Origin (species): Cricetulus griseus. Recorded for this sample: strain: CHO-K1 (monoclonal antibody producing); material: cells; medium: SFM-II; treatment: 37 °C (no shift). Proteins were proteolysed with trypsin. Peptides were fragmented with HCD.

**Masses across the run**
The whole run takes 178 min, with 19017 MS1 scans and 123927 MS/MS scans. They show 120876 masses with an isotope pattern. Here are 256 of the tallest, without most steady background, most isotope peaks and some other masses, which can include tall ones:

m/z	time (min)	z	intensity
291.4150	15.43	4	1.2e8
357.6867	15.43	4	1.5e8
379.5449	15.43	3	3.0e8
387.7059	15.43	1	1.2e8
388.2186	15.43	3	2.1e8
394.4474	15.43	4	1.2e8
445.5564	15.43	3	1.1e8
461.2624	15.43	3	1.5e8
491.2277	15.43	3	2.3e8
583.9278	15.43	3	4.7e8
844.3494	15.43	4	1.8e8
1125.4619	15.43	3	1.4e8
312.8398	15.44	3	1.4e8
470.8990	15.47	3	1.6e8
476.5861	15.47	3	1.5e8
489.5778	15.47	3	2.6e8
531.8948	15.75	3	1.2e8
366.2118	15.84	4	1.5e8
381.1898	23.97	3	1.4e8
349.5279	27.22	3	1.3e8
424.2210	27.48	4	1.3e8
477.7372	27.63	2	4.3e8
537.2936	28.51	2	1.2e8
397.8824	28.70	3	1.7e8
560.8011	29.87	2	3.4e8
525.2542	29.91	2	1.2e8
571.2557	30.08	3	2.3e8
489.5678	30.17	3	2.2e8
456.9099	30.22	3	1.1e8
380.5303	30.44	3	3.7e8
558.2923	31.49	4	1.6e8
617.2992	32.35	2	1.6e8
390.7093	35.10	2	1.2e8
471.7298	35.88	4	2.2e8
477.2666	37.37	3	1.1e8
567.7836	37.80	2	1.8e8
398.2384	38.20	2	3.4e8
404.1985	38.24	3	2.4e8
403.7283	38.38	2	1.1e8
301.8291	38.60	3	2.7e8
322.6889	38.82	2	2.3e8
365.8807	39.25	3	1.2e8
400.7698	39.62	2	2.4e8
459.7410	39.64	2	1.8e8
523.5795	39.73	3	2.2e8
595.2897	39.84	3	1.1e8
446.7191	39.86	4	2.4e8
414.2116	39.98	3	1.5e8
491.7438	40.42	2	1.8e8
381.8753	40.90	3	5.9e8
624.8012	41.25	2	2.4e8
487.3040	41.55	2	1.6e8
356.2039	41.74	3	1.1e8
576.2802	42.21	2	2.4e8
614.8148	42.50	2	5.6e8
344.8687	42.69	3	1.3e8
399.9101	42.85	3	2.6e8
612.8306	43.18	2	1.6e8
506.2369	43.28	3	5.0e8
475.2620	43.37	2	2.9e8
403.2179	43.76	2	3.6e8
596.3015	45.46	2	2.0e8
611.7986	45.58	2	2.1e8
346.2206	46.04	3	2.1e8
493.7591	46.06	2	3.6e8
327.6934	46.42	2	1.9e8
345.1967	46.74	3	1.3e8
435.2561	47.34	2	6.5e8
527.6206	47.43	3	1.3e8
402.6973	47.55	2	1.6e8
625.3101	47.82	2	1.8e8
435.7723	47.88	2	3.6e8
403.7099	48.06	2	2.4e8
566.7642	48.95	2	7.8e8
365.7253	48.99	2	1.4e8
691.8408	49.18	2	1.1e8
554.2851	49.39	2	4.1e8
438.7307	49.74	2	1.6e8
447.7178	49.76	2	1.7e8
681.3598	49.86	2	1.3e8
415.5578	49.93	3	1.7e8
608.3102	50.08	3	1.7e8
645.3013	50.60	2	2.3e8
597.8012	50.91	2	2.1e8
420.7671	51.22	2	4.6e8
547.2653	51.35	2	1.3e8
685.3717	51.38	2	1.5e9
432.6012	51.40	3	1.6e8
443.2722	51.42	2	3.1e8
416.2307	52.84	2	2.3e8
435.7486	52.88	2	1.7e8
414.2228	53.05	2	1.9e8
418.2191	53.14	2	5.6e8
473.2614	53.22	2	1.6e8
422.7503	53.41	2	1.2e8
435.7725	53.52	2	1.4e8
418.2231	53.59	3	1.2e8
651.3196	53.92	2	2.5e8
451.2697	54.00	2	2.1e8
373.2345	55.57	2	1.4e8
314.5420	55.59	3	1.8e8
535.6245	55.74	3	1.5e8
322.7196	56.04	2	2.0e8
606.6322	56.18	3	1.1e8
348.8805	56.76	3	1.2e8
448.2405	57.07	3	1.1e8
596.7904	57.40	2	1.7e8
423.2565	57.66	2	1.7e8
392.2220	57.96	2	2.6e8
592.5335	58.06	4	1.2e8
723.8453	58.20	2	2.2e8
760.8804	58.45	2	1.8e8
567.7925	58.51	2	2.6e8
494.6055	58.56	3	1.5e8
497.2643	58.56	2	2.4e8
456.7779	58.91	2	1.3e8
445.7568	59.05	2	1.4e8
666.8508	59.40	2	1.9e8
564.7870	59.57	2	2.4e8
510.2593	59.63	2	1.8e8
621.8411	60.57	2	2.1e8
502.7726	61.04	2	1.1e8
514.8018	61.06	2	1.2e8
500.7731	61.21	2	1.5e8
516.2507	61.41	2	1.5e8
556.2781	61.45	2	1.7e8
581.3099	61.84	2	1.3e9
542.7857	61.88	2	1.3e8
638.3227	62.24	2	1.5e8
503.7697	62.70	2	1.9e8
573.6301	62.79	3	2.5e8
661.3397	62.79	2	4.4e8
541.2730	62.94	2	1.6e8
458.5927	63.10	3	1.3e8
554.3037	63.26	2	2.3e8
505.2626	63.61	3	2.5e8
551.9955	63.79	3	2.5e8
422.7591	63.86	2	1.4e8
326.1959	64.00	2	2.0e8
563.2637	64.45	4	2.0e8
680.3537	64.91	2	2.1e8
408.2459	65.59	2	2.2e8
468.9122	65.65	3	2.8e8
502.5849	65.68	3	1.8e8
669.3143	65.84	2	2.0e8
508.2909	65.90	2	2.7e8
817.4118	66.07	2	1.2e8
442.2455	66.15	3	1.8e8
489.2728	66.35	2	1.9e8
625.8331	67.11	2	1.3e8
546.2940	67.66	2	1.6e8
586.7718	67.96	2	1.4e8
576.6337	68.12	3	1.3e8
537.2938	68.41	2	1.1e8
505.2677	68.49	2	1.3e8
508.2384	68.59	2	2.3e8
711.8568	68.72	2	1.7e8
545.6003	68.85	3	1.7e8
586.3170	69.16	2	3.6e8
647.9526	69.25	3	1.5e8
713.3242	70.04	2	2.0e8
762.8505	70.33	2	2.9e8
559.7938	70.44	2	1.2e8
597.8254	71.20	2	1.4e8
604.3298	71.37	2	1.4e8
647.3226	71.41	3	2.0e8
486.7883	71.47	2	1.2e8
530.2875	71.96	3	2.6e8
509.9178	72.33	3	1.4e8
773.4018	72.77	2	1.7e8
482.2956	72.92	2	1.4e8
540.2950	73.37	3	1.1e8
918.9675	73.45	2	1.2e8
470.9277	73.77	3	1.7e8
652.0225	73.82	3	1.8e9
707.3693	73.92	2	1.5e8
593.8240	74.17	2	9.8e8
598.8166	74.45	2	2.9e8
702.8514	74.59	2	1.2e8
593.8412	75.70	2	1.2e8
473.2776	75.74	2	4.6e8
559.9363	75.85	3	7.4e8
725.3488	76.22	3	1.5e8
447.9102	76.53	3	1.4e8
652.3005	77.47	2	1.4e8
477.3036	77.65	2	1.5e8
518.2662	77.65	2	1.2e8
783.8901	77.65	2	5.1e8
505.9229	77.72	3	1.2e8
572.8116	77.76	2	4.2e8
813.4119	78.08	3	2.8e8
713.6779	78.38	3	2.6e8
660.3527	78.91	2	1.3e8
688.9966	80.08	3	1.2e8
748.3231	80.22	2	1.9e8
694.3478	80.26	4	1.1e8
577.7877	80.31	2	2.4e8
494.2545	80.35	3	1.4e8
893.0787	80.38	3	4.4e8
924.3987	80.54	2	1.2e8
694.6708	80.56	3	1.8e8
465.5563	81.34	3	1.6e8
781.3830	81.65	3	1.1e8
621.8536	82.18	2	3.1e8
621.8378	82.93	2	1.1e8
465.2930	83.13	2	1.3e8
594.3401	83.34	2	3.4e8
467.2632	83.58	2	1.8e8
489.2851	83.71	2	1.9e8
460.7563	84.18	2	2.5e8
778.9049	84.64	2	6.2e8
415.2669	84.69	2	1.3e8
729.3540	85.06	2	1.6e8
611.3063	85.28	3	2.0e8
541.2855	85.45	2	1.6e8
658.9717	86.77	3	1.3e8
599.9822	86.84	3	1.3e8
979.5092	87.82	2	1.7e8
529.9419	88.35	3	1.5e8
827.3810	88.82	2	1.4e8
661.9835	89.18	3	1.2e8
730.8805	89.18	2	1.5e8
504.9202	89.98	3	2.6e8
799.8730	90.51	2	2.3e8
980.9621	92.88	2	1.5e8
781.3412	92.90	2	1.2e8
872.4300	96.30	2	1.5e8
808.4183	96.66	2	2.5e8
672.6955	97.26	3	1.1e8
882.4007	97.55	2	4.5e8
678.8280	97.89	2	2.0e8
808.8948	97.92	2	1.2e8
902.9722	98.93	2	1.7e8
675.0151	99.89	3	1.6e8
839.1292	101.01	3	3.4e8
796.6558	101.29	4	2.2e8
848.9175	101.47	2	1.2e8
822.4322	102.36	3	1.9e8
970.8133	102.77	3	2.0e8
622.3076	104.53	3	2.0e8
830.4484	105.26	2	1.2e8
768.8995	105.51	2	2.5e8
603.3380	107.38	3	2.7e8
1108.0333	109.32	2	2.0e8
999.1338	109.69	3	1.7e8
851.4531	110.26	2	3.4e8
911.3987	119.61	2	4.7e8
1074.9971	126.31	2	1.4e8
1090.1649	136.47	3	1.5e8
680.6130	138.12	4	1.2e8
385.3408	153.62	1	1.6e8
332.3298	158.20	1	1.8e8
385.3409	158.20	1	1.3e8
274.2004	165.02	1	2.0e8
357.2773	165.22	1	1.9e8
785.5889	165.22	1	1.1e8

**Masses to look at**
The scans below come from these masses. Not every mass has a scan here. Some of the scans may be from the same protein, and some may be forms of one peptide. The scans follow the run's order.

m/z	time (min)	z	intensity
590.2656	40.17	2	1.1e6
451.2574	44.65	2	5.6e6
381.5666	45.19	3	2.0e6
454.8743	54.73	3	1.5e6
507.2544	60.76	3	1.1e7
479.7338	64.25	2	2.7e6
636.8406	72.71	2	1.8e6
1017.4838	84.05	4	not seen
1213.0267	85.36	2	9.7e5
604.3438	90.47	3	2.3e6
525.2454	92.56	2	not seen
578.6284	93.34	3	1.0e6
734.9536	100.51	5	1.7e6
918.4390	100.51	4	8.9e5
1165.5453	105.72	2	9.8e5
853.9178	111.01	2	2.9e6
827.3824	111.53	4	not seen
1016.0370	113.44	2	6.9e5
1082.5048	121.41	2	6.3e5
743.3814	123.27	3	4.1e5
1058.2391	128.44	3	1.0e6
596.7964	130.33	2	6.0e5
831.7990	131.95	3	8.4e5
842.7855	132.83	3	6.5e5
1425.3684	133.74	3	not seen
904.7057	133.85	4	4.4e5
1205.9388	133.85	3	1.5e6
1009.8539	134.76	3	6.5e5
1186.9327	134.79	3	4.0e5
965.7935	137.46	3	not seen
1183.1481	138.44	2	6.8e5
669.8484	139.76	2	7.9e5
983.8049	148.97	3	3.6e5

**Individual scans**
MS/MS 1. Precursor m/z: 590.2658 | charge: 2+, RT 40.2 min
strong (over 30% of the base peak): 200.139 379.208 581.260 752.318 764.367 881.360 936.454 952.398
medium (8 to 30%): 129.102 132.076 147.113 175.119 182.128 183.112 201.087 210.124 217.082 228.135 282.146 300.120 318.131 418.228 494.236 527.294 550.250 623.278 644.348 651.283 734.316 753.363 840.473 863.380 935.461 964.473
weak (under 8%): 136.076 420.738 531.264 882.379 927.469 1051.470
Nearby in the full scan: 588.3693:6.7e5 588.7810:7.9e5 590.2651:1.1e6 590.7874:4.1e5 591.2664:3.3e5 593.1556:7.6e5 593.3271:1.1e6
Top candidate: QVAEEEDGFR (secure)
Source protein: Protein CUSTOS (CUNH12orf43, A0A9J7FZM6)
Peak identities: y1 at 175.12, a2 at 200.14, int AE at 201.09, b2-H2O at 210.12, b2 at 228.14, b3-NH3 at 282.15, y3 at 379.21, y4 at 494.24, precursor-H2O 2+ at 581.26, y5 at 623.28, y6-H2O at 734.32, y6 at 752.32, y7 at 881.36, y8 at 952.40, y9 at 1051.47

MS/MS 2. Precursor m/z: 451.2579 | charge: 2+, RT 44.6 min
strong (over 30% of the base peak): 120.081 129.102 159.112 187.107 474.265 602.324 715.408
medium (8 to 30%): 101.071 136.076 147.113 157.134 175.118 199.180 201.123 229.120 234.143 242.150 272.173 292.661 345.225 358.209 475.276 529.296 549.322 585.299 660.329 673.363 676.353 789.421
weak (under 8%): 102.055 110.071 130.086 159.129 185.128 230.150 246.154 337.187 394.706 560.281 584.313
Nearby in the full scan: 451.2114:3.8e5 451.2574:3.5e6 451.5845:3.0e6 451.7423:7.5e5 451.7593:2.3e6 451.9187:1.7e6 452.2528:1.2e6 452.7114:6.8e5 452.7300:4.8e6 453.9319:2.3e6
Top candidate: SVIQEVAR (secure)
Source protein: Protein disulfide-isomerase TMX3 (Tmx3, A0A8C2MSL5)
Peak identities: imm Q at 101.07, imm E at 102.06, a2 at 159.11, y1 at 175.12, b2 at 187.11, int EV-CO at 201.12, int EV at 229.12, int IQ at 242.15, y2 at 246.15, y5-H2O 2+ at 292.66, y3 at 345.23, y6 2+ at 358.21, y4 at 474.27, y5-H2O at 584.31, y5-NH3 at 585.30, y5 at 602.32, y6 at 715.41

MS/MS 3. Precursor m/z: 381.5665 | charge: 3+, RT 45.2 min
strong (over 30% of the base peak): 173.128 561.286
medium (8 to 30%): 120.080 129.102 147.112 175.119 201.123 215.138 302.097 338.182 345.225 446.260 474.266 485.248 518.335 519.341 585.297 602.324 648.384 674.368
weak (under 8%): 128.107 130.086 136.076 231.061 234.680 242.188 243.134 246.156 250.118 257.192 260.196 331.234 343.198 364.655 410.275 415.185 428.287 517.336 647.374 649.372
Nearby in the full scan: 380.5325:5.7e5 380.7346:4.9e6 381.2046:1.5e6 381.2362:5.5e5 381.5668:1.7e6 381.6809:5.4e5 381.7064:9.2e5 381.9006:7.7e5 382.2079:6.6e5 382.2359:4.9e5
Against scan 2, the neutral mass is about 241.18 Da heavier. Shared peaks include that scan's y1, y2, y3, y4 and y5. Moved by the same mass: scan 2's b2 to 428.29 (b4 here).
Top candidate: LKSVIQEVAR (secure)
Source protein: Protein disulfide-isomerase TMX3 (Tmx3, A0A8C2MSL5)
Peak identities: y1 at 175.12, b2 at 242.19, y2 at 246.16, y3 at 345.23, b4-H2O at 410.28, b4 at 428.29, y4 at 474.27, y5-NH3 at 585.30, y5 at 602.32
Further peaks fit a co-eluting peptide: SLDDALK, 2+, precursor 381.20. Ions: y1 at 147.11, b2 at 201.12, y2 at 260.20, y3 at 331.23, y4 at 446.26, y5 at 561.29, y6 at 674.37

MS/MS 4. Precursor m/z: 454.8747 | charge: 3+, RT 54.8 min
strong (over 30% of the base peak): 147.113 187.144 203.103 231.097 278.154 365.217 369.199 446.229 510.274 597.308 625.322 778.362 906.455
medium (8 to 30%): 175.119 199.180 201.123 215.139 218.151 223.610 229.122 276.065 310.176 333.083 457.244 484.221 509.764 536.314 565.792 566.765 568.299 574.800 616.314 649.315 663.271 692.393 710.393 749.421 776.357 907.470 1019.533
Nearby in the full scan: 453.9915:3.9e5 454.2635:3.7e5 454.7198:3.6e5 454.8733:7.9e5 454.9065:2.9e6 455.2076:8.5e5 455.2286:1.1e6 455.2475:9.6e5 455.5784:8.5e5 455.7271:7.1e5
Top candidate: TEDC[Carbamidomethyl]FILDHGR (secure)
Source protein: Gelsolin (H671_6g15713, A0A061HXN7)
Peak identities: y1 at 175.12, a2 at 203.10, b2 at 231.10, y3 at 369.20, y4 at 484.22, y9 2+ at 566.77, y5 at 597.31, y6 at 710.39
Further peaks fit a co-eluting peptide: C[Carbamidomethyl]GDLVFAK, 2+, precursor 455.23. Ions: y1 at 147.11, y2 at 218.15, b3 at 333.08, y3 at 365.22, y6 at 692.39, y7 at 749.42

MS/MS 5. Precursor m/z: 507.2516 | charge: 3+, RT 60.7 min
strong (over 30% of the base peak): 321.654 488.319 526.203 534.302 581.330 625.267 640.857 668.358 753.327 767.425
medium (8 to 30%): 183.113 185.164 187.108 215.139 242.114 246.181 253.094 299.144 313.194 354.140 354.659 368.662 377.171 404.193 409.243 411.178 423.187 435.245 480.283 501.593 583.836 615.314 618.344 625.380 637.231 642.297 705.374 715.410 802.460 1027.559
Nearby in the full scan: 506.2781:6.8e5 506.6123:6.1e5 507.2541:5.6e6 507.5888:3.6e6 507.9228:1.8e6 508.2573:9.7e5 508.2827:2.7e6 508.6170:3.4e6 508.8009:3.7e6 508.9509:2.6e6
Top candidate: SWHDVQVSTAYVK (probable)
Source protein: Tumor protein D52-like 2 (Tpd52l2, A0A8C2MLR7)
Peak identities: int VS at 187.11, y2 at 246.18, int HD at 253.09, b6-NH3 2+ at 368.66, b6 2+ at 377.17, y3 at 409.24, b3 at 411.18, int STAY at 423.19, y4 at 480.28, b4 at 526.20, y5 at 581.33, y11-NH3 2+ at 615.31, b5 at 625.27, y6 at 668.36, b6 at 753.33, y7 at 767.43

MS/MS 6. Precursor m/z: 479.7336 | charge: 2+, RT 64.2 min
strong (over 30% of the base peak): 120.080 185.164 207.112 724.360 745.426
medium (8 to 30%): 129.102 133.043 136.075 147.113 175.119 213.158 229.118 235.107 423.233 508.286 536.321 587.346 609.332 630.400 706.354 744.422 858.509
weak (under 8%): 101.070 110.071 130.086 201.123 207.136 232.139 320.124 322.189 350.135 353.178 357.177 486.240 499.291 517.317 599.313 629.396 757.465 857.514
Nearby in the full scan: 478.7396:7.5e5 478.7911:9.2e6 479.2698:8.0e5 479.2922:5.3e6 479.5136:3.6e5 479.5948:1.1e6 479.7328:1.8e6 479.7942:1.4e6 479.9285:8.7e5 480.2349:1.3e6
Top candidate: SFDTSFVR (secure)
Source protein: Renin receptor (Atp6ap2, A0A9J7JZI9)
Peak identities: imm F at 120.08, y1 at 175.12, a2 at 207.11, b2 at 235.11, b3 at 350.14, y4 at 508.29, y5 at 609.33, y6-H2O at 706.35, y6 at 724.36

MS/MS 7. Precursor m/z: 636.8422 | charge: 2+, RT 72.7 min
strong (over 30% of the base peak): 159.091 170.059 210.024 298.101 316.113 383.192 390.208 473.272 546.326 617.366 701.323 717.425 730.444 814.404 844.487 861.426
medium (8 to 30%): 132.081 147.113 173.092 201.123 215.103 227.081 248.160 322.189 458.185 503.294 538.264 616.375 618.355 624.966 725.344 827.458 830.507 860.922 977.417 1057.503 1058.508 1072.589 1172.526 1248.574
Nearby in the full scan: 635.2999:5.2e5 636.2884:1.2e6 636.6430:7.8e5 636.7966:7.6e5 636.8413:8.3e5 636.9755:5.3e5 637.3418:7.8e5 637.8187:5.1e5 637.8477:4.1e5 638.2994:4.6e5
Top candidate: EADINLAGATGLK (secure)
Source protein: Protein CUSTOS (CUNH12orf43, A0A9J7FZM6)
Peak identities: y1 at 147.11, a2 at 173.09, b3-H2O at 298.10, b3 at 316.11, y6 at 546.33, y7 at 617.37, y8 at 730.44, y9-NH3 at 827.46, y9 at 844.49, y11 at 1072.59

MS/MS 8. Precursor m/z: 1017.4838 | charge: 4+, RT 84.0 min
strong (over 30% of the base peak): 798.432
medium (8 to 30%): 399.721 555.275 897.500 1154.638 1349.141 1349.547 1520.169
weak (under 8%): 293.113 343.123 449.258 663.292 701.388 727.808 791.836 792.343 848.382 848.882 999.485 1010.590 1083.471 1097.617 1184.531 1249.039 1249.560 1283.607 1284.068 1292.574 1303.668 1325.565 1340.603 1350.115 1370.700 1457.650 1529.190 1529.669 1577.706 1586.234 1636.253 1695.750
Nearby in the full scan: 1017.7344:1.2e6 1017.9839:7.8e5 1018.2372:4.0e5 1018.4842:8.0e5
Top candidate: YEVSKSEMENQEQIEESKAQESISEGSLVPTVQEPK (probable)
Source protein: Protein disulfide-isomerase TMX3 (Tmx3, A0A8C2MSL5)
Peak identities: b2 at 293.11, y7 2+ at 399.72, y8 2+ at 449.26, int PTVQE at 555.28, b11 2+ at 663.29, y6 at 701.39, b12 2+ at 727.81, b13 2+ at 791.84, b13 2+ M+1 at 792.34, y7 at 798.43, b14 2+ at 848.38, b14 2+ M+1 at 848.88, y8 at 897.50, y9 at 1010.59, b9 at 1083.47, y10 at 1097.62, y11 at 1154.64, b20 2+ at 1184.53, b21 2+ at 1249.04, b22-NH3 2+ at 1284.07, b22 2+ at 1292.57, b11 at 1325.57, b23-NH3 2+ at 1340.60, y13 at 1370.70, b27-H2O 2+ at 1520.17, b27 2+ at 1529.19, b14 at 1695.75

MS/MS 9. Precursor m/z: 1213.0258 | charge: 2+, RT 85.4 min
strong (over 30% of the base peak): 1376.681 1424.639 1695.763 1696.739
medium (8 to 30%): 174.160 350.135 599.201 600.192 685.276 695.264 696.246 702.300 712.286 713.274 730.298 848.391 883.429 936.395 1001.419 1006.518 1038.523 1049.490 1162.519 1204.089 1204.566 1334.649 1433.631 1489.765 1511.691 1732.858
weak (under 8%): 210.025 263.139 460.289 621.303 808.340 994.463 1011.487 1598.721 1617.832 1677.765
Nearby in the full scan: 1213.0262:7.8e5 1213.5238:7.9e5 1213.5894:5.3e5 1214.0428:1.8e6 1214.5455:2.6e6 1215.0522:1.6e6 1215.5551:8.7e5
Top candidate: ENGSDNLPSSPGSGDQPLSDHAPF (probable)
Source protein: Tumor protein D52-like 2 (Tpd52l2, A0A8C2MLR7)
Peak identities: y2 at 263.14, b6-H2O at 599.20, b6-NH3 at 600.19, int PLSDHA at 621.30, b7-H2O at 712.29, b7-NH3 at 713.27, b7 at 730.30, y17 2+ at 848.39, y8 at 883.43, y9-NH3 at 994.46, b10 at 1001.42, y9 at 1011.49, y14 at 1424.64, y15 at 1511.69, y16 at 1598.72, y17-H2O at 1677.77, y17 at 1695.76
Further peaks fit a co-eluting peptide: YADLTEDQLPSC[Carbamidomethyl]ESLKDTIAR, 2+, precursor 1213.08. Ions: b3 at 350.14, y4 at 460.29, b7 at 808.34, b8 at 936.40, y12 at 1376.68, y13 at 1489.77, y14 at 1617.83, y15 at 1732.86

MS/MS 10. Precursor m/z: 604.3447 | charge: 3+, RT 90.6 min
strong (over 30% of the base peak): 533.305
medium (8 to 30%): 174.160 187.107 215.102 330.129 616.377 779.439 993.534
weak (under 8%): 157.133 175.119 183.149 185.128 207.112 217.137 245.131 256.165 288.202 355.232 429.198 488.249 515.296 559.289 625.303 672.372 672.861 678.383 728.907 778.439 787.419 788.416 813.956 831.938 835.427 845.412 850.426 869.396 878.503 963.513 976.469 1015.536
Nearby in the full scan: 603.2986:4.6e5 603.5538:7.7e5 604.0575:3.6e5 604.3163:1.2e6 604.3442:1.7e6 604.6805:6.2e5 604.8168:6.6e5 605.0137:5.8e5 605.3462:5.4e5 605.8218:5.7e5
Top candidate: ALAVLAEKDLELEQLR (probable)
Source protein: GRIP and coiled-coil domain-containing protein 1 (Gcc1, G3GZ80)
Peak identities: a2 at 157.13, y1 at 175.12, b2 at 185.13, b3 at 256.17, y2 at 288.20, b4 at 355.23, y11 2+ at 672.37, y12 2+ at 728.91, y13 2+ at 778.44, y6 at 787.42, y14 2+ at 813.96, y8 at 1015.54
Further peaks fit a co-eluting peptide: DVDVYSQILR, 2+, precursor 604.32. Ions: b2 at 215.10, b3 at 330.13, b4 at 429.20, y5 at 616.38, y6 at 779.44, y8 at 993.53

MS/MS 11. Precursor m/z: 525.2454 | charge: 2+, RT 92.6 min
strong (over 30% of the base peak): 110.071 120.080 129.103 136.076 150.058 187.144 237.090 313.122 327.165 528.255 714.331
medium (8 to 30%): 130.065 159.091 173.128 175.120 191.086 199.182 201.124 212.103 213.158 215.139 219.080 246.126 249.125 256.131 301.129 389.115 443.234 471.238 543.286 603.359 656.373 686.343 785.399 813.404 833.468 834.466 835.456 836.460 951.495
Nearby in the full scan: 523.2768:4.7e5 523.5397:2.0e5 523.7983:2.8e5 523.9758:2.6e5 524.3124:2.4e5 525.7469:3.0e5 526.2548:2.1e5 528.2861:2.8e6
Top candidate: HYGIGWVSM (secure)
Source protein: Peptidyl-prolyl cis-trans isomerase (Ppic, A0A8C2QEK9)
Peak identities: imm H at 110.07, imm Y at 136.08, y1 at 150.06, imm W at 159.09, y2-H2O at 219.08, y2 at 237.09, b2 at 301.13, b4 at 471.24, b5 at 528.26, a6 at 686.34, b6 at 714.33, b7 at 813.40

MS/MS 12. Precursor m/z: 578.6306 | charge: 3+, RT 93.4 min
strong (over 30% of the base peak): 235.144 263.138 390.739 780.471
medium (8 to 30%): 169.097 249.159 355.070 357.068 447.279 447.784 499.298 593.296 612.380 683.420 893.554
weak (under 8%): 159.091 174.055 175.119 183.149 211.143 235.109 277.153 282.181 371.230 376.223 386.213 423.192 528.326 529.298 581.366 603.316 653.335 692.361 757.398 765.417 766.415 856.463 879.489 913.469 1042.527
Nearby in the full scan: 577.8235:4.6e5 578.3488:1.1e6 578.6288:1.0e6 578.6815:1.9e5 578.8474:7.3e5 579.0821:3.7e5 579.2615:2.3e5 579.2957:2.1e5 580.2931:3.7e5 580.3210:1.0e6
Top candidate: KLEPIW[Dioxidation]NEVGLEM[Oxidation]K (uncertain)
Source protein: Protein disulfide-isomerase TMX3 (Tmx3, A0A8C2MSL5), if the peptide is right
Peak identities: imm W at 159.09, b5-H2O 2+ at 282.18, b3 at 371.23, y3 at 423.19, y5-CH4SO at 529.30, b5 at 581.37, y5 at 593.30, y6 at 692.36, b7 at 913.47, b8 at 1042.53

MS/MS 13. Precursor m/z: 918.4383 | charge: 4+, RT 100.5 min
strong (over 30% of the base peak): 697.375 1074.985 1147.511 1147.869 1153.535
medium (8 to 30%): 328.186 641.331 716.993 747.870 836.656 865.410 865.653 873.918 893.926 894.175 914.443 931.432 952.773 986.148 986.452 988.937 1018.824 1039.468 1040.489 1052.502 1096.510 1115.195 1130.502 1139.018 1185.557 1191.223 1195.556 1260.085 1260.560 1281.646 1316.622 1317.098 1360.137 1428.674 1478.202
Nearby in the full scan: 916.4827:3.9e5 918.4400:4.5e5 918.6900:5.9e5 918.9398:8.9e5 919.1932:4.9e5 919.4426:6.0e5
Top candidate: VLDGMTVVHSIELQATDDHDRPFTDC[Carbamidomethyl]TIVNSGK (secure)
Source protein: Peptidyl-prolyl cis-trans isomerase (Ppic, A0A8C2QEK9)
Peak identities: b3 at 328.19, b12 2+ at 641.33, y19 3+ at 716.99, y13 2+ at 747.87, y15-NH3 2+ at 865.41, y15 2+ at 873.92, y16 2+ at 931.43, y25 3+ at 952.77, y17 2+ at 988.94, y27 3+ at 1018.82, y18 2+ at 1039.47, y28 3+ at 1052.50, y19 2+ at 1074.99, y30 3+ at 1115.20, y20-NH3 2+ at 1130.50, y20 2+ at 1139.02, y31 3+ at 1153.54, y32 3+ at 1191.22, y21 2+ at 1195.56, y22 2+ at 1260.09, b12 at 1281.65, y23 2+ at 1316.62, y24 2+ at 1360.14, y25 2+ at 1428.67, y26 2+ at 1478.20

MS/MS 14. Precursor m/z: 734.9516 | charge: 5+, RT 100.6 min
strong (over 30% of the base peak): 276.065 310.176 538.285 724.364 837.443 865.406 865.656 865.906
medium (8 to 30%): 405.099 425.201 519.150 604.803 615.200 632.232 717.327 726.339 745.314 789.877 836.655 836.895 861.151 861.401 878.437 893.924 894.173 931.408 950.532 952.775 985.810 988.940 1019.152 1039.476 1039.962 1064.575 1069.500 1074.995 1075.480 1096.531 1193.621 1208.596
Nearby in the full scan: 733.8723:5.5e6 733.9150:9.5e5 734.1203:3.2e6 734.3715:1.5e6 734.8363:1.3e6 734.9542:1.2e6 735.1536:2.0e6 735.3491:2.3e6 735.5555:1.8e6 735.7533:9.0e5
Same neutral mass as scan 13, in a different charge state and at about the same time. Recurring here: scan 13's y17 2+, y18 2+, y19 2+ and y25 3+.
Top candidate: VLDGMTVVHSIELQATDDHDRPFTDC[Carbamidomethyl]TIVNSGK (uncertain)
Source protein: Peptidyl-prolyl cis-trans isomerase (Ppic, A0A8C2QEK9), if the peptide is right
Peak identities: b3-H2O at 310.18, b20 3+ at 726.34, y8-NH3 at 861.40, y15-NH3 2+ at 865.41, y8 at 878.44, y25 3+ at 952.78, y26 3+ at 985.81, y17 2+ at 988.94, y18 2+ at 1039.48, y19 2+ at 1075.00

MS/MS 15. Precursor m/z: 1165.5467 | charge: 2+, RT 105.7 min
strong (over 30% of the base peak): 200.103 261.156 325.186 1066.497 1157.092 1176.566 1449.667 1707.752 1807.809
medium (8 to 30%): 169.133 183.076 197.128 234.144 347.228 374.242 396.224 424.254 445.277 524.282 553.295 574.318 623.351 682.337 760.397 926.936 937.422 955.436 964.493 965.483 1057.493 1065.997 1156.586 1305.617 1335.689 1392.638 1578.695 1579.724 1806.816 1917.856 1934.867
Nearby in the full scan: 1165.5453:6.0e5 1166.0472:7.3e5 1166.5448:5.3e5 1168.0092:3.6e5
Top candidate: AQPVQVEEGSEPDGFWEALGGK (secure)
Source protein: Gelsolin (H671_6g15713, A0A061HXN7)
Peak identities: int PV-CO at 169.13, b2-NH3 at 183.08, int PV at 197.13, b2 at 200.10, y3 at 261.16, int QPV at 325.19, y4 at 374.24, b4 at 396.22, int PVQV at 424.25, y5 at 445.28, b5 at 524.28, int PVQVE at 553.30, y6 at 574.32, b6 at 623.35, int PVQVEE at 682.34, y7 at 760.40, y9 at 964.49, y20-NH3 2+ at 1057.49, y20 2+ at 1066.00, y20 2+ M+1 at 1066.50, y11 at 1176.57, y12 at 1305.62, y13 at 1392.64, y14 at 1449.67, y15 at 1578.70, y16 at 1707.75, y17 at 1806.82, y17 M+1 at 1807.81, y18-NH3 at 1917.86, y18 at 1934.87

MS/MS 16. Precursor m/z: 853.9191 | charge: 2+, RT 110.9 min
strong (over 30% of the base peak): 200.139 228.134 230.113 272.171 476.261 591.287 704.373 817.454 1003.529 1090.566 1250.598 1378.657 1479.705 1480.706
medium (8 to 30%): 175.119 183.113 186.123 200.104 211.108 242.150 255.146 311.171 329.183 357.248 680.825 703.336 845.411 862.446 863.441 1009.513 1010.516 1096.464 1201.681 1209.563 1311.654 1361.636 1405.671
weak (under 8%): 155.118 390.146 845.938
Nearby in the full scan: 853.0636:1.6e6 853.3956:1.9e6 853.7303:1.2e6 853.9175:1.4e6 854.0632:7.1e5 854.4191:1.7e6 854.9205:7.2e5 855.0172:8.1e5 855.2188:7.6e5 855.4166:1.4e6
Top candidate: NLTQC[Carbamidomethyl]SWLLDGFPR (secure)
Source protein: GTP:AMP phosphotransferase AK3, mitochondrial (Ak3, G3HS21)
Peak identities: y1 at 175.12, a2 at 200.14, b2-NH3 at 211.11, b2 at 228.13, int TQ at 230.11, y2-NH3 at 255.15, y2 at 272.17, b3-H2O at 311.17, b3 at 329.18, int TQC[Carbamidomethyl] at 390.15, y4 at 476.26, y5 at 591.29, y11-H2O 2+ at 680.83, y6 at 704.37, y7 at 817.45, precursor-NH3 2+ at 845.41, y8 at 1003.53, y9 at 1090.57, y10 at 1250.60, y11-NH3 at 1361.64, y11 at 1378.66, y12 at 1479.71, y12 M+1 at 1480.71

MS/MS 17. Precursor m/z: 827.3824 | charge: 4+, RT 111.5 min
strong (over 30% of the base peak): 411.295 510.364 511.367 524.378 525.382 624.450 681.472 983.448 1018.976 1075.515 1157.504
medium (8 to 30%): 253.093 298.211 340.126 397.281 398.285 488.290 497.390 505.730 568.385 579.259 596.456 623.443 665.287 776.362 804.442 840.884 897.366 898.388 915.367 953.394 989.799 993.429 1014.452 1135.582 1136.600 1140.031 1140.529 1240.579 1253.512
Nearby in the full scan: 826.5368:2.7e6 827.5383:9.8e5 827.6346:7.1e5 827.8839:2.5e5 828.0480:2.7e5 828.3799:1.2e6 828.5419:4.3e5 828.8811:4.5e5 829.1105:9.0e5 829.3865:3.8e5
Top candidate: DHSPDLYSLELAGLDELGKHYGEDSDQFR (probable)
Source protein: Renin receptor (Atp6ap2, A0A9J7JZI9)
Peak identities: b2 at 253.09, b3 at 340.13, b9-H2O 2+ at 505.73, b10 2+ at 579.26, b6 at 665.29, y13 2+ at 776.36, y14 2+ at 840.88, b8-H2O at 897.37, y15 2+ at 898.39, b8 at 915.37, y8 at 953.39, y17 2+ at 983.45, y26 3+ at 989.80, y18 2+ at 1018.98, y19 2+ at 1075.52, y20 2+ at 1140.03, y20 2+ M+1 at 1140.53, b10 at 1157.50, y10 at 1253.51

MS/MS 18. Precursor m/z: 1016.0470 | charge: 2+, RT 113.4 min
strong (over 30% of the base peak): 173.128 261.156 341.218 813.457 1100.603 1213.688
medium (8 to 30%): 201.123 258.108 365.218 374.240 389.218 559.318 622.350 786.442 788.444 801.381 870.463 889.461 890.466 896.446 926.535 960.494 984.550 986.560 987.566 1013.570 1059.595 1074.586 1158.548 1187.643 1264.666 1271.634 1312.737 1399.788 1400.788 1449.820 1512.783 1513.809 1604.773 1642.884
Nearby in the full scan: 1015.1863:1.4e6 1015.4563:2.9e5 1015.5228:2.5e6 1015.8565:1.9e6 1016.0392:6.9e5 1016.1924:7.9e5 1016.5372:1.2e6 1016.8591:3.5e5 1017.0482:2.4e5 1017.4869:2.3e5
Top candidate: LFQENSVLSSLPLNSLNR (secure)
Source protein: Renin receptor (Atp6ap2, A0A9J7JZI9)
Peak identities: int QE at 258.11, b2 at 261.16, b3 at 389.22, b7-NH3 at 801.38, y7 at 813.46, y8 at 926.54, y9 at 1013.57, y10 at 1100.60, y11 at 1213.69, y12 at 1312.74, y13 at 1399.79, y13 M+1 at 1400.79, y14 at 1513.81, y15 at 1642.88
Further peaks fit a co-eluting peptide: TVPPAVTGVTFLSGGQSEEEASINLNAINK, 3+, precursor 1015.19. Ions: b2 at 201.12, y3 at 374.24, y5 at 559.32, y7 at 786.44, y9 at 986.56

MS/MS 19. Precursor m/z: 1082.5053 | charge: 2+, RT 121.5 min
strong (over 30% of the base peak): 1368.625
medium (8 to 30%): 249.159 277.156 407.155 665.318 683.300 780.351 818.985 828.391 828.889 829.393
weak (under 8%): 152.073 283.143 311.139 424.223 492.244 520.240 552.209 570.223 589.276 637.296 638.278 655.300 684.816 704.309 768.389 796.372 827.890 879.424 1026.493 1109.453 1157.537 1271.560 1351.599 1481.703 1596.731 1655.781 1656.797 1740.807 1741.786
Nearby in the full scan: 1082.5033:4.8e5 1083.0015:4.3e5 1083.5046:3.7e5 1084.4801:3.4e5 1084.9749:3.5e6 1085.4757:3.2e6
Top candidate: IYFGSDIPNMFVDSSC[Carbamidomethyl]ALK (secure)
Source protein: Inhibitor of nuclear factor kappa-B kinase subunit alpha (H671_3g8863, A0A061IAM0)
Peak identities: a2 at 249.16, b2 at 277.16, int YF-CO at 283.14, int YF at 311.14, int FGSD at 407.16, b3 at 424.22, int PNMFV at 589.28, y6 at 665.32, b6 at 683.30, y12 2+ at 684.82, int PNMFVD at 704.31, a7 at 768.39, y7 at 780.35, b7 at 796.37, y8 at 879.42, y9 at 1026.49, y10 at 1157.54, y11 at 1271.56, y12-NH3 at 1351.60, y12 at 1368.63, y13 at 1481.70, y14 at 1596.73, y16 at 1740.81

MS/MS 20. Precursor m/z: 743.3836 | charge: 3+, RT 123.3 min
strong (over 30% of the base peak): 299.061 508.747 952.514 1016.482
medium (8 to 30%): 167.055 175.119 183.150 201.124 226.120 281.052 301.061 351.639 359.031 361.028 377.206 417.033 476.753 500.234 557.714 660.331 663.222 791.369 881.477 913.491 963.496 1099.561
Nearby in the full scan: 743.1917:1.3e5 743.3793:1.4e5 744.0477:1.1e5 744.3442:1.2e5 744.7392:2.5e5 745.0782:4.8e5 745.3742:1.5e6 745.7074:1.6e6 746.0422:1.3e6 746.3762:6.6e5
Top candidate: SPLLDQVQAFLPQMAQANEK (probable)
Source protein: NOP protein chaperone 1 (Nopchap1, A0A3L7IK53)
Peak identities: int PQ at 226.12, y9-NH3 2+ at 500.23, y9 2+ at 508.75, y6 at 660.33, y7 at 791.37, b8 at 881.48, b9 at 952.51, y9 at 1016.48, b10 at 1099.56

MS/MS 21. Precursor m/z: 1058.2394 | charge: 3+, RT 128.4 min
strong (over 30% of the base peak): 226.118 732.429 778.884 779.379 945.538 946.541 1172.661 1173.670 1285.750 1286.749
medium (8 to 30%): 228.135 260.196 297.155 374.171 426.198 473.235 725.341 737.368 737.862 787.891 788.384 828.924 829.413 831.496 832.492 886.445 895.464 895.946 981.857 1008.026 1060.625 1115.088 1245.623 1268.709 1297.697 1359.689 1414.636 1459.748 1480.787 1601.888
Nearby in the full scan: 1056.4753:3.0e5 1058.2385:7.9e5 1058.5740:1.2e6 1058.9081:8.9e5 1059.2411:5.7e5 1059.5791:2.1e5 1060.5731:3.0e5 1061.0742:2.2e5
Top candidate: TLPQAEALDKTYQIDTVINLNVPFEVIK (probable)
Source protein: GTP:AMP phosphotransferase AK3, mitochondrial (Ak3, G3HS21)
Peak identities: y2 at 260.20, int PQA at 297.16, int PFE at 374.17, int PQAE at 426.20, int VPFE at 473.24, y6 at 732.43, y7 at 831.50, y7 M+1 at 832.49, b16-NH3 2+ at 886.45, y8 at 945.54, y8 M+1 at 946.54, y10 at 1172.66, y10 M+1 at 1173.67, y11 at 1285.75, y11 M+1 at 1286.75, b13 at 1459.75

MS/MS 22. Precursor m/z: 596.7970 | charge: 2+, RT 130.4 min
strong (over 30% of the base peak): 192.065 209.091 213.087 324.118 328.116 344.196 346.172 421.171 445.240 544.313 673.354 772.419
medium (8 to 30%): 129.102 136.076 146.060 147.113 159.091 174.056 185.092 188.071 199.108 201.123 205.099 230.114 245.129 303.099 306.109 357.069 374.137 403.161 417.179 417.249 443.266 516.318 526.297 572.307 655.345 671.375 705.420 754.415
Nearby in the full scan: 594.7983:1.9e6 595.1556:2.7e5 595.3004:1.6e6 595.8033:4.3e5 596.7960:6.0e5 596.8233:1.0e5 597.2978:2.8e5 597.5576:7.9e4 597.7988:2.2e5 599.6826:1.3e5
Top candidate: TPFVVEVPDW[Trp->Kynurenin] (probable)
Source protein: Peptidyl-prolyl cis-trans isomerase (Ppic, A0A8C2QEK9)
Peak identities: imm W at 159.09, int PD-CO at 185.09, b2 at 199.11, y1 at 209.09, int PD at 213.09, int PF at 245.13, y2-H2O at 306.11, y2 at 324.12, int PFV at 344.20, b3 at 346.17, y3-H2O at 403.16, a4 at 417.25, y3 at 421.17, int PFVV at 443.27, b4 at 445.24, a5 at 516.32, b5-H2O at 526.30, b5 at 544.31, int PFVVE at 572.31, b6-H2O at 655.35, int PFVVEV at 671.38, b6 at 673.35, b7-H2O at 754.42, b7 at 772.42

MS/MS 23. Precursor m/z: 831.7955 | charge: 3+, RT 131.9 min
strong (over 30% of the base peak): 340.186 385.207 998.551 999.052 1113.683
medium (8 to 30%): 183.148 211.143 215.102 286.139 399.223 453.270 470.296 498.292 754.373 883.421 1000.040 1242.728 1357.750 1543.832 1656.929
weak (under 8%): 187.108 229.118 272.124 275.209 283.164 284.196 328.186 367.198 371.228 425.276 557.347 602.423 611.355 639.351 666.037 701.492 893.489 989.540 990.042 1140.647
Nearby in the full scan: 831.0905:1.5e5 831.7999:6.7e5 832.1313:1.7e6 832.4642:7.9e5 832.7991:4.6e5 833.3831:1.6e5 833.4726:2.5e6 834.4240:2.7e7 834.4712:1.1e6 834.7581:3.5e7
Top candidate: VDLGIPLELWDEPSVEVTLLKK (secure)
Source protein: Protein canopy homolog 4 isoform X1 (Cnpy4, A0A9J7JPI0)
Peak identities: int IP-CO at 183.15, a2 at 187.11, int IP at 211.14, b2 at 215.10, int DL at 229.12, y2 at 275.21, int LGI at 284.20, int DLG at 286.14, b3 at 328.19, int PLE at 340.19, b4-H2O at 367.20, b4 at 385.21, int DLGI at 399.22, int IPLE at 453.27, a5 at 470.30, b5 at 498.29, y10 2+ at 557.35, y5 at 602.42, int PLELW at 639.35, y6 at 701.49, int PLELWD at 754.37, y15 2+ at 893.49, y17-H2O 2+ at 989.54, y17-NH3 2+ at 990.04, y17 2+ at 998.55, y17 2+ M+1 at 999.05, y10 at 1113.68, y11 at 1242.73, y12 at 1357.75, y13 at 1543.83, y14 at 1656.93

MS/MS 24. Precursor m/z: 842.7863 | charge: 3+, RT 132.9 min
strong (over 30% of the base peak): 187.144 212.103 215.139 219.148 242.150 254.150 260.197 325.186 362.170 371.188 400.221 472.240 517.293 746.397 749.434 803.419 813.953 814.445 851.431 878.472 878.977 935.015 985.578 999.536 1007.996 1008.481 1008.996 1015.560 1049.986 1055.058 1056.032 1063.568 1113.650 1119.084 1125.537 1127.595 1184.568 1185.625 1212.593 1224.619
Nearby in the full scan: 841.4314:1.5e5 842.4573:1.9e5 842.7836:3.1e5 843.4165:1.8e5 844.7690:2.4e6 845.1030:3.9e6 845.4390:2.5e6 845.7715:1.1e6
Top candidate: ASLQQELEEAANKQLELLEQLK isolated at M+1 (secure)
Source protein: GRIP and coiled-coil domain-containing protein 2 (Gcc2, A0A8C2MZJ5)
Peak identities: b3-H2O at 254.15, y2 at 260.20, int QEL at 371.19, b4 at 400.22, y4 at 517.29, y13 2+ at 749.43, y14 2+ at 813.95, y15 2+ at 878.47, y15 2+ M+1 at 878.98, y16 2+ at 935.02, y8 at 985.58, y17 2+ at 999.54, y18-NH3 2+ at 1055.06, y18 2+ at 1063.57, y9 at 1113.65, y19-NH3 2+ at 1119.08, y19 2+ at 1127.60

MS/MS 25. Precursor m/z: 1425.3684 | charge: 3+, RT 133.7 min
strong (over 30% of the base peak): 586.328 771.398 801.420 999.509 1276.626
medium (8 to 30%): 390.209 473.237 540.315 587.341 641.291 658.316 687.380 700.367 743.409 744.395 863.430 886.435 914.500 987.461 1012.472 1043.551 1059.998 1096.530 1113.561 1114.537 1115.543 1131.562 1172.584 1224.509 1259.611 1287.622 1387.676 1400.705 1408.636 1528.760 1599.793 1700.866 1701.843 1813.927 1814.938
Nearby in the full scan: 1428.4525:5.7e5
Top candidate: QGQIIYNWQGAQSTQDEVAASAILTAQLDEELGGTPVQSR isolated at M+1 (probable); QGQIIYNWQGAQSTQ[Deamidated]DEVAASAILTAQLDEELGGTPVQSR (outside chance)
Source protein: Gelsolin (H671_6g15713, A0A061HXN7)
Peak identities under the best match: y3 at 390.21, b5 at 540.32, y5 at 586.33, y6 at 687.38, y7 at 744.40, y8 at 801.42, y9 at 914.50, y19 2+ at 999.51, y10 at 1043.55, b9-H2O at 1113.56, b9-NH3 at 1114.54, b9-NH3 M+1 at 1115.54, b9 at 1131.56, y11 at 1172.58, b11 at 1259.61, y25-H2O 2+ at 1276.63, y12 at 1287.62, b12 at 1387.68, y13 at 1400.71, y14 at 1528.76, y15 at 1599.79, y16 at 1700.87, y17 at 1813.93, y17 M+1 at 1814.94

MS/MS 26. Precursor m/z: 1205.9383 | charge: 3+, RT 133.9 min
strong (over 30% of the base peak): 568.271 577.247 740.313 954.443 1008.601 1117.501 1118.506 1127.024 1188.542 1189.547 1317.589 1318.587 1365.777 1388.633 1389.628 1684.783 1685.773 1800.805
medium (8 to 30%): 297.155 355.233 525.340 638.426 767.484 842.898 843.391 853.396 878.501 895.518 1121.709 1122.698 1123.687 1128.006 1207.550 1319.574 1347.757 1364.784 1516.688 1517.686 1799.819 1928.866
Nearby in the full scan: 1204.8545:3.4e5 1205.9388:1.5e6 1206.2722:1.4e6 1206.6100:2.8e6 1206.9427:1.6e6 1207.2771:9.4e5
Top candidate: QILLGIQELLNEPNIQDPAQAEAYTIYC[Carbamidomethyl]QNR (secure)
Source protein: SUMO-conjugating enzyme UBC9 (Ube2i, A0A8C2MT08)
Peak identities: int PAQ at 297.16, b3 at 355.23, b5 at 525.34, int PNIQD at 568.27, y4 at 577.25, b6 at 638.43, y5 at 740.31, y14 2+ at 842.90, y6 at 853.40, b8-NH3 at 878.50, b8 at 895.52, y7 at 954.44, b9 at 1008.60, y8 at 1117.50, y8 M+1 at 1118.51, b10 at 1121.71, y9 at 1188.54, y9 M+1 at 1189.55, y10 at 1317.59, y10 M+1 at 1318.59, b12-NH3 at 1347.76, b12 at 1364.78, b12 M+1 at 1365.78, y11 at 1388.63, y11 M+1 at 1389.63, y12 at 1516.69, y12 M+1 at 1517.69, y14 at 1684.78, y14 M+1 at 1685.77, y15 at 1799.82

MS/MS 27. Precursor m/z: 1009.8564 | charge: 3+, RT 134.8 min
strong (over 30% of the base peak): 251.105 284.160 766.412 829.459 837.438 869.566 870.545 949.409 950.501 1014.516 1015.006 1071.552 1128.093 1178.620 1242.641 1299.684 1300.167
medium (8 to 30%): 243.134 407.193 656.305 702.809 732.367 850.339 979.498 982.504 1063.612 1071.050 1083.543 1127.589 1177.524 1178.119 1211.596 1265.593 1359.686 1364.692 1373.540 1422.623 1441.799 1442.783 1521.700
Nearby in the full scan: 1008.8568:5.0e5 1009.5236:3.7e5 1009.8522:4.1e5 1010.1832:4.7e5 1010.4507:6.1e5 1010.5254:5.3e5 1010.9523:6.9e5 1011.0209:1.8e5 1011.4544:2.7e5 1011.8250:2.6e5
Top candidate: TSLENQTLLAQVEELFQTLHSQNEVR (probable)
Source protein: GRIP and coiled-coil domain-containing protein 2 (Gcc2, A0A8C2MZJ5)
Peak identities: b3-H2O at 284.16, y6 at 732.37, y8 at 982.50, y17 2+ at 1014.52, y18 2+ at 1071.05, b10 at 1071.55, y9 at 1083.54, y19 2+ at 1127.59, y19 2+ M+1 at 1128.09, y20 2+ at 1178.12, y10 at 1211.60

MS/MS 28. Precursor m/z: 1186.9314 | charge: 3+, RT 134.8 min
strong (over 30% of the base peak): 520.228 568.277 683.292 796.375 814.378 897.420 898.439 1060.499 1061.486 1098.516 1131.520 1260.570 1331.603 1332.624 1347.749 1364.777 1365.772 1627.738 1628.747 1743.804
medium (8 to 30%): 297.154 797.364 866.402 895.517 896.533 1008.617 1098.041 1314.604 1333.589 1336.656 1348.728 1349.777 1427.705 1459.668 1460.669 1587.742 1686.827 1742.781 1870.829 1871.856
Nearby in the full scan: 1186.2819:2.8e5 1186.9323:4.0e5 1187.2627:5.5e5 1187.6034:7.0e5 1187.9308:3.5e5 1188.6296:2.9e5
Compared with scan 26, the neutral mass is about 57.02 Da lighter. The peaks in common include scan 26's b8, b9 and b12. Shifted by that mass: scan 26's y4 to 520.23, y5 to 683.29, y6 to 796.38, y7 to 897.42, y8 to 1060.50.
Top candidate: QILLGIQELLNEPNIQDPAQAEAYTIYCQNR (secure)
Source protein: SUMO-conjugating enzyme UBC9 (Ube2i, A0A8C2MT08)
Peak identities: int PAQ at 297.15, y4 at 520.23, y5 at 683.29, y6 at 796.38, y14 2+ at 814.38, b8 at 895.52, y7 at 897.42, b9 at 1008.62, y8 at 1060.50, y9 at 1131.52, y10 at 1260.57, y11 at 1331.60, y23 2+ at 1332.62, b12-NH3 at 1347.75, b12 at 1364.78, b12 M+1 at 1365.77, y12 at 1459.67, y12 M+1 at 1460.67, y14 at 1627.74, y14 M+1 at 1628.75, y15 at 1742.78, y16 at 1870.83

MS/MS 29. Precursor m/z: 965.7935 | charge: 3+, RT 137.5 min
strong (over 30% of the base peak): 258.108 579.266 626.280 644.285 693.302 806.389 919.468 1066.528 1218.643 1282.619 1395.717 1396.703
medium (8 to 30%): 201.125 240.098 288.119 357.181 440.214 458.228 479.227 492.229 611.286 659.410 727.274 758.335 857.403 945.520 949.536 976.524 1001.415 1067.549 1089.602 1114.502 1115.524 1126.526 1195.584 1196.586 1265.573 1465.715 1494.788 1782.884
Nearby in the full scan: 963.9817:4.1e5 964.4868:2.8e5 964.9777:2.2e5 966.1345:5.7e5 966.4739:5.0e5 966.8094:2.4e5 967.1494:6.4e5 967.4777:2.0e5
Top candidate: EQVTGEPEMIGTEVISEFLINSEESK (secure)
Source protein: Trafficking protein particle complex subunit 8-like protein (H671_2g6468, A0A061ID40)
Peak identities: int VT at 201.13, b2-H2O at 240.10, b2 at 258.11, int TGE at 288.12, b3 at 357.18, b4-H2O at 440.21, b4 at 458.23, y4 at 492.23, y5 at 579.27, b6-H2O at 626.28, b6 at 644.29, y6 at 693.30, y7 at 806.39, y8 at 919.47, b9 at 1001.42, y9 at 1066.53, b10 at 1114.50, y10 at 1195.58, y10 M+1 at 1196.59, y11-NH3 at 1265.57, y11 at 1282.62, y12 at 1395.72, y13 at 1494.79

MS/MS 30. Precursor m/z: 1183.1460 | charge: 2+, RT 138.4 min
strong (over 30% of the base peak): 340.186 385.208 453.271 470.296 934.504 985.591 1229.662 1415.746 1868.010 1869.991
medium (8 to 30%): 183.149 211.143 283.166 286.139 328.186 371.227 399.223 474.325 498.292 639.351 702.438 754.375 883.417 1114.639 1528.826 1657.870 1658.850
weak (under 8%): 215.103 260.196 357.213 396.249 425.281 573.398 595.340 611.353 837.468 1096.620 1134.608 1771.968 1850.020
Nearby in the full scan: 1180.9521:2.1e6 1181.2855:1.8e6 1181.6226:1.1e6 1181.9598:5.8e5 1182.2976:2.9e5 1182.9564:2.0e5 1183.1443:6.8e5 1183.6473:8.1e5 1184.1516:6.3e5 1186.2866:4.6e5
Compared with scan 23, this peptide measures about 128.09 Da lighter. Recurring here: scan 23's b2, b3, b4 and b5. Shifted by that mass: that scan's y5 to 474.33 (y4 here), y6 to 573.40 (y5 here), y10 to 985.59 (y9 here), y11 to 1114.64 (y10 here), y12 to 1229.66 (y11 here).
Top candidate: VDLGIPLELWDEPSVEVTLLK (secure)
Source protein: Protein canopy homolog 4 isoform X1 (Cnpy4, A0A9J7JPI0)
Peak identities: int IP-CO at 183.15, int IP at 211.14, b2 at 215.10, y2 at 260.20, int DLG at 286.14, b3 at 328.19, int PLE at 340.19, a4 at 357.21, b4 at 385.21, int DLGI at 399.22, int IPLE at 453.27, a5 at 470.30, y4 at 474.33, b5 at 498.29, y5 at 573.40, b6 at 595.34, int PLELW at 639.35, y6 at 702.44, int PLELWD at 754.38, b8 at 837.47, y16 2+ at 934.50, y9 at 985.59, y10-H2O at 1096.62, y10 at 1114.64, y11 at 1229.66, y12 at 1415.75, y13 at 1528.83, y14 at 1657.87, y16 at 1868.01

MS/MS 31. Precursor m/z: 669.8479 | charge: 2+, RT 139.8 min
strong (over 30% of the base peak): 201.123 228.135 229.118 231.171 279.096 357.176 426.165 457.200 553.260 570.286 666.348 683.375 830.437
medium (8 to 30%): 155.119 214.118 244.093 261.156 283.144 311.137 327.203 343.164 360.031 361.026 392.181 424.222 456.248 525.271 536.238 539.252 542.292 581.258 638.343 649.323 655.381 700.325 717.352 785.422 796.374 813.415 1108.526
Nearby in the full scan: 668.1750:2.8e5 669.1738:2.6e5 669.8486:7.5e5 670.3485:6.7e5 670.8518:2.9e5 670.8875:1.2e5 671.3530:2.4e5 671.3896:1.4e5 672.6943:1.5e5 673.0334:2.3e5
Top candidate: not identified

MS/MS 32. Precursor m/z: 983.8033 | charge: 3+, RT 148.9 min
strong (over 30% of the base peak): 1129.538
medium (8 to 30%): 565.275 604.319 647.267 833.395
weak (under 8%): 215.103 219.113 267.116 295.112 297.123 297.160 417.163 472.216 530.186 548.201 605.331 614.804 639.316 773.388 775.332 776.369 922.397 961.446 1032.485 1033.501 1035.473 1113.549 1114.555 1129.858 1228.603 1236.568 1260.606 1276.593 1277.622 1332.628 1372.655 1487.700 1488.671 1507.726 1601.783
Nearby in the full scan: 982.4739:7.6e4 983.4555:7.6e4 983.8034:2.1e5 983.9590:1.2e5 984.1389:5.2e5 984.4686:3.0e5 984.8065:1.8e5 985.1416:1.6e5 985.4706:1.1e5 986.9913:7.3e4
Top candidate: DVSDMVQFINSILDGSVPAQGGDGMLQR (secure)
Source protein: Protein disulfide-isomerase TMX3 (Tmx3, A0A8C2MSL5)
Peak identities: b2 at 215.10, b4 at 417.16, y9-H2O 2+ at 472.22, b5-H2O at 530.19, b5 at 548.20, y11 2+ at 565.28, y5 at 604.32, y12 2+ at 614.80, b6 at 647.27, b7 at 775.33, y7 at 776.37, y8 at 833.40, b8 at 922.40, y9 at 961.45, y10 at 1032.49, b9 at 1035.47, y11 at 1129.54, y12 at 1228.60, b11 at 1236.57, b12-NH3 at 1332.63, y14 at 1372.66, y15 at 1487.70

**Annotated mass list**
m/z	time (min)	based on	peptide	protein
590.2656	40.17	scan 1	QVAEEEDGFR	CUNH12orf43
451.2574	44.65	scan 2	SVIQEVAR	Tmx3
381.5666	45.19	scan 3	LKSVIQEVAR	Tmx3
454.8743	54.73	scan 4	TEDC[Carbamidomethyl]FILDHGR	Gelsolin (A0A061HXN7)
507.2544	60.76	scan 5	SWHDVQVSTAYVK	Tpd52l2
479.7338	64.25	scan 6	SFDTSFVR	Atp6ap2
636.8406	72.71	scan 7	EADINLAGATGLK	CUNH12orf43
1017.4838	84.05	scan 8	YEVSKSEMENQEQIEESKAQESISEGSLVPTVQEPK	Tmx3
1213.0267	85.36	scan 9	ENGSDNLPSSPGSGDQPLSDHAPF	Tpd52l2
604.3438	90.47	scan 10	ALAVLAEKDLELEQLR	Gcc1
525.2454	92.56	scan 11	HYGIGWVSM	Ppic
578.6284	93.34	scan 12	KLEPIW[Dioxidation]NEVGLEM[Oxidation]K (only a guess)	Tmx3, if the peptide is right
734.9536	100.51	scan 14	VLDGMTVVHSIELQATDDHDRPFTDC[Carbamidomethyl]TIVNSGK (uncertain)	Ppic, if the peptide is right
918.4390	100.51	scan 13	VLDGMTVVHSIELQATDDHDRPFTDC[Carbamidomethyl]TIVNSGK	Ppic
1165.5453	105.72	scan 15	AQPVQVEEGSEPDGFWEALGGK	Gelsolin (A0A061HXN7)
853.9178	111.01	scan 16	NLTQC[Carbamidomethyl]SWLLDGFPR	Ak3
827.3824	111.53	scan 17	DHSPDLYSLELAGLDELGKHYGEDSDQFR	Atp6ap2
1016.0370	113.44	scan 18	LFQENSVLSSLPLNSLNR	Atp6ap2
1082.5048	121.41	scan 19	IYFGSDIPNMFVDSSC[Carbamidomethyl]ALK	Inhibitor of nuclear factor kappa-B kinase subunit alpha (A0A061IAM0)
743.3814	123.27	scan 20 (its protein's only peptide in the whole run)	SPLLDQVQAFLPQMAQANEK	Nopchap1 (rests on one peptide)
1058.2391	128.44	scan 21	TLPQAEALDKTYQIDTVINLNVPFEVIK	Ak3
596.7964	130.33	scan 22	TPFVVEVPDW[Trp->Kynurenin]	Ppic
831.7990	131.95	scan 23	VDLGIPLELWDEPSVEVTLLKK	Cnpy4
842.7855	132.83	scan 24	ASLQQELEEAANKQLELLEQLK isolated at M+1	Gcc2
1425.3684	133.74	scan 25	QGQIIYNWQGAQSTQDEVAASAILTAQLDEELGGTPVQSR isolated at M+1 (modification uncertain)	Gelsolin (A0A061HXN7)
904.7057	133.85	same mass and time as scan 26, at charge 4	QILLGIQELLNEPNIQDPAQAEAYTIYC[Carbamidomethyl]QNR	Ube2i
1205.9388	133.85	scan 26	QILLGIQELLNEPNIQDPAQAEAYTIYC[Carbamidomethyl]QNR	Ube2i
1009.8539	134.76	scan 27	TSLENQTLLAQVEELFQTLHSQNEVR	Gcc2
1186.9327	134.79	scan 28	QILLGIQELLNEPNIQDPAQAEAYTIYCQNR	Ube2i
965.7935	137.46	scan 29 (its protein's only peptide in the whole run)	EQVTGEPEMIGTEVISEFLINSEESK	Trafficking protein particle complex subunit 8-like protein (A0A061ID40) (rests on one peptide)
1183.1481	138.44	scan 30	VDLGIPLELWDEPSVEVTLLK	Cnpy4
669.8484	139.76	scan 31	unknown	-
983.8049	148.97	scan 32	DVSDMVQFINSILDGSVPAQGGDGMLQR	Tmx3

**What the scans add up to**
- Scans 1 and 7: 2 peptides of Protein CUSTOS (CUNH12orf43, A0A9J7FZM6). These scans cover residues 116-125 and 202-214 of its 262 residues.
- Scans 2, 3, 8 and 32: 4 peptides of Protein disulfide-isomerase TMX3 (Tmx3, A0A8C2MSL5). These scans cover residues 273-282, 335-362 and 417-452 of its 460 residues. Scan 12 may belong here too.
- Scans 4, 15 and 25: 3 peptides of Gelsolin (H671_6g15713, A0A061HXN7). These scans cover residues 324-334, 482-521 and 623-644 of its 778 residues.
- Scans 5 and 9: 2 peptides of Tumor protein D52-like 2 (Tpd52l2, A0A8C2MLR7). These scans cover residues 96-108 and 206-229 of its 229 residues.
- Scans 6, 17 and 18: 3 peptides of Renin receptor (Atp6ap2, A0A9J7JZI9). These scans cover residues 159-176, 215-243 and 277-284 of its 358 residues.
- Scans 11, 13 and 22: 3 peptides of Peptidyl-prolyl cis-trans isomerase (Ppic, A0A8C2QEK9). These scans cover residues 126-134, 166-198 and 203-212 of its 212 residues. Scan 14 may belong here too.
- Scans 16 and 21: 2 peptides of GTP:AMP phosphotransferase AK3, mitochondrial (Ak3, G3HS21). These scans cover residues 81-122 of its 227 residues.
- Scans 23 and 30: 2 peptides of Protein canopy homolog 4 isoform X1 (Cnpy4, A0A9J7JPI0). These scans cover residues 139-160 of its 242 residues.
- Scans 24 and 27: 2 peptides of GRIP and coiled-coil domain-containing protein 2 (Gcc2, A0A8C2MZJ5). These scans cover residues 157-178 and 870-895 of its 1689 residues.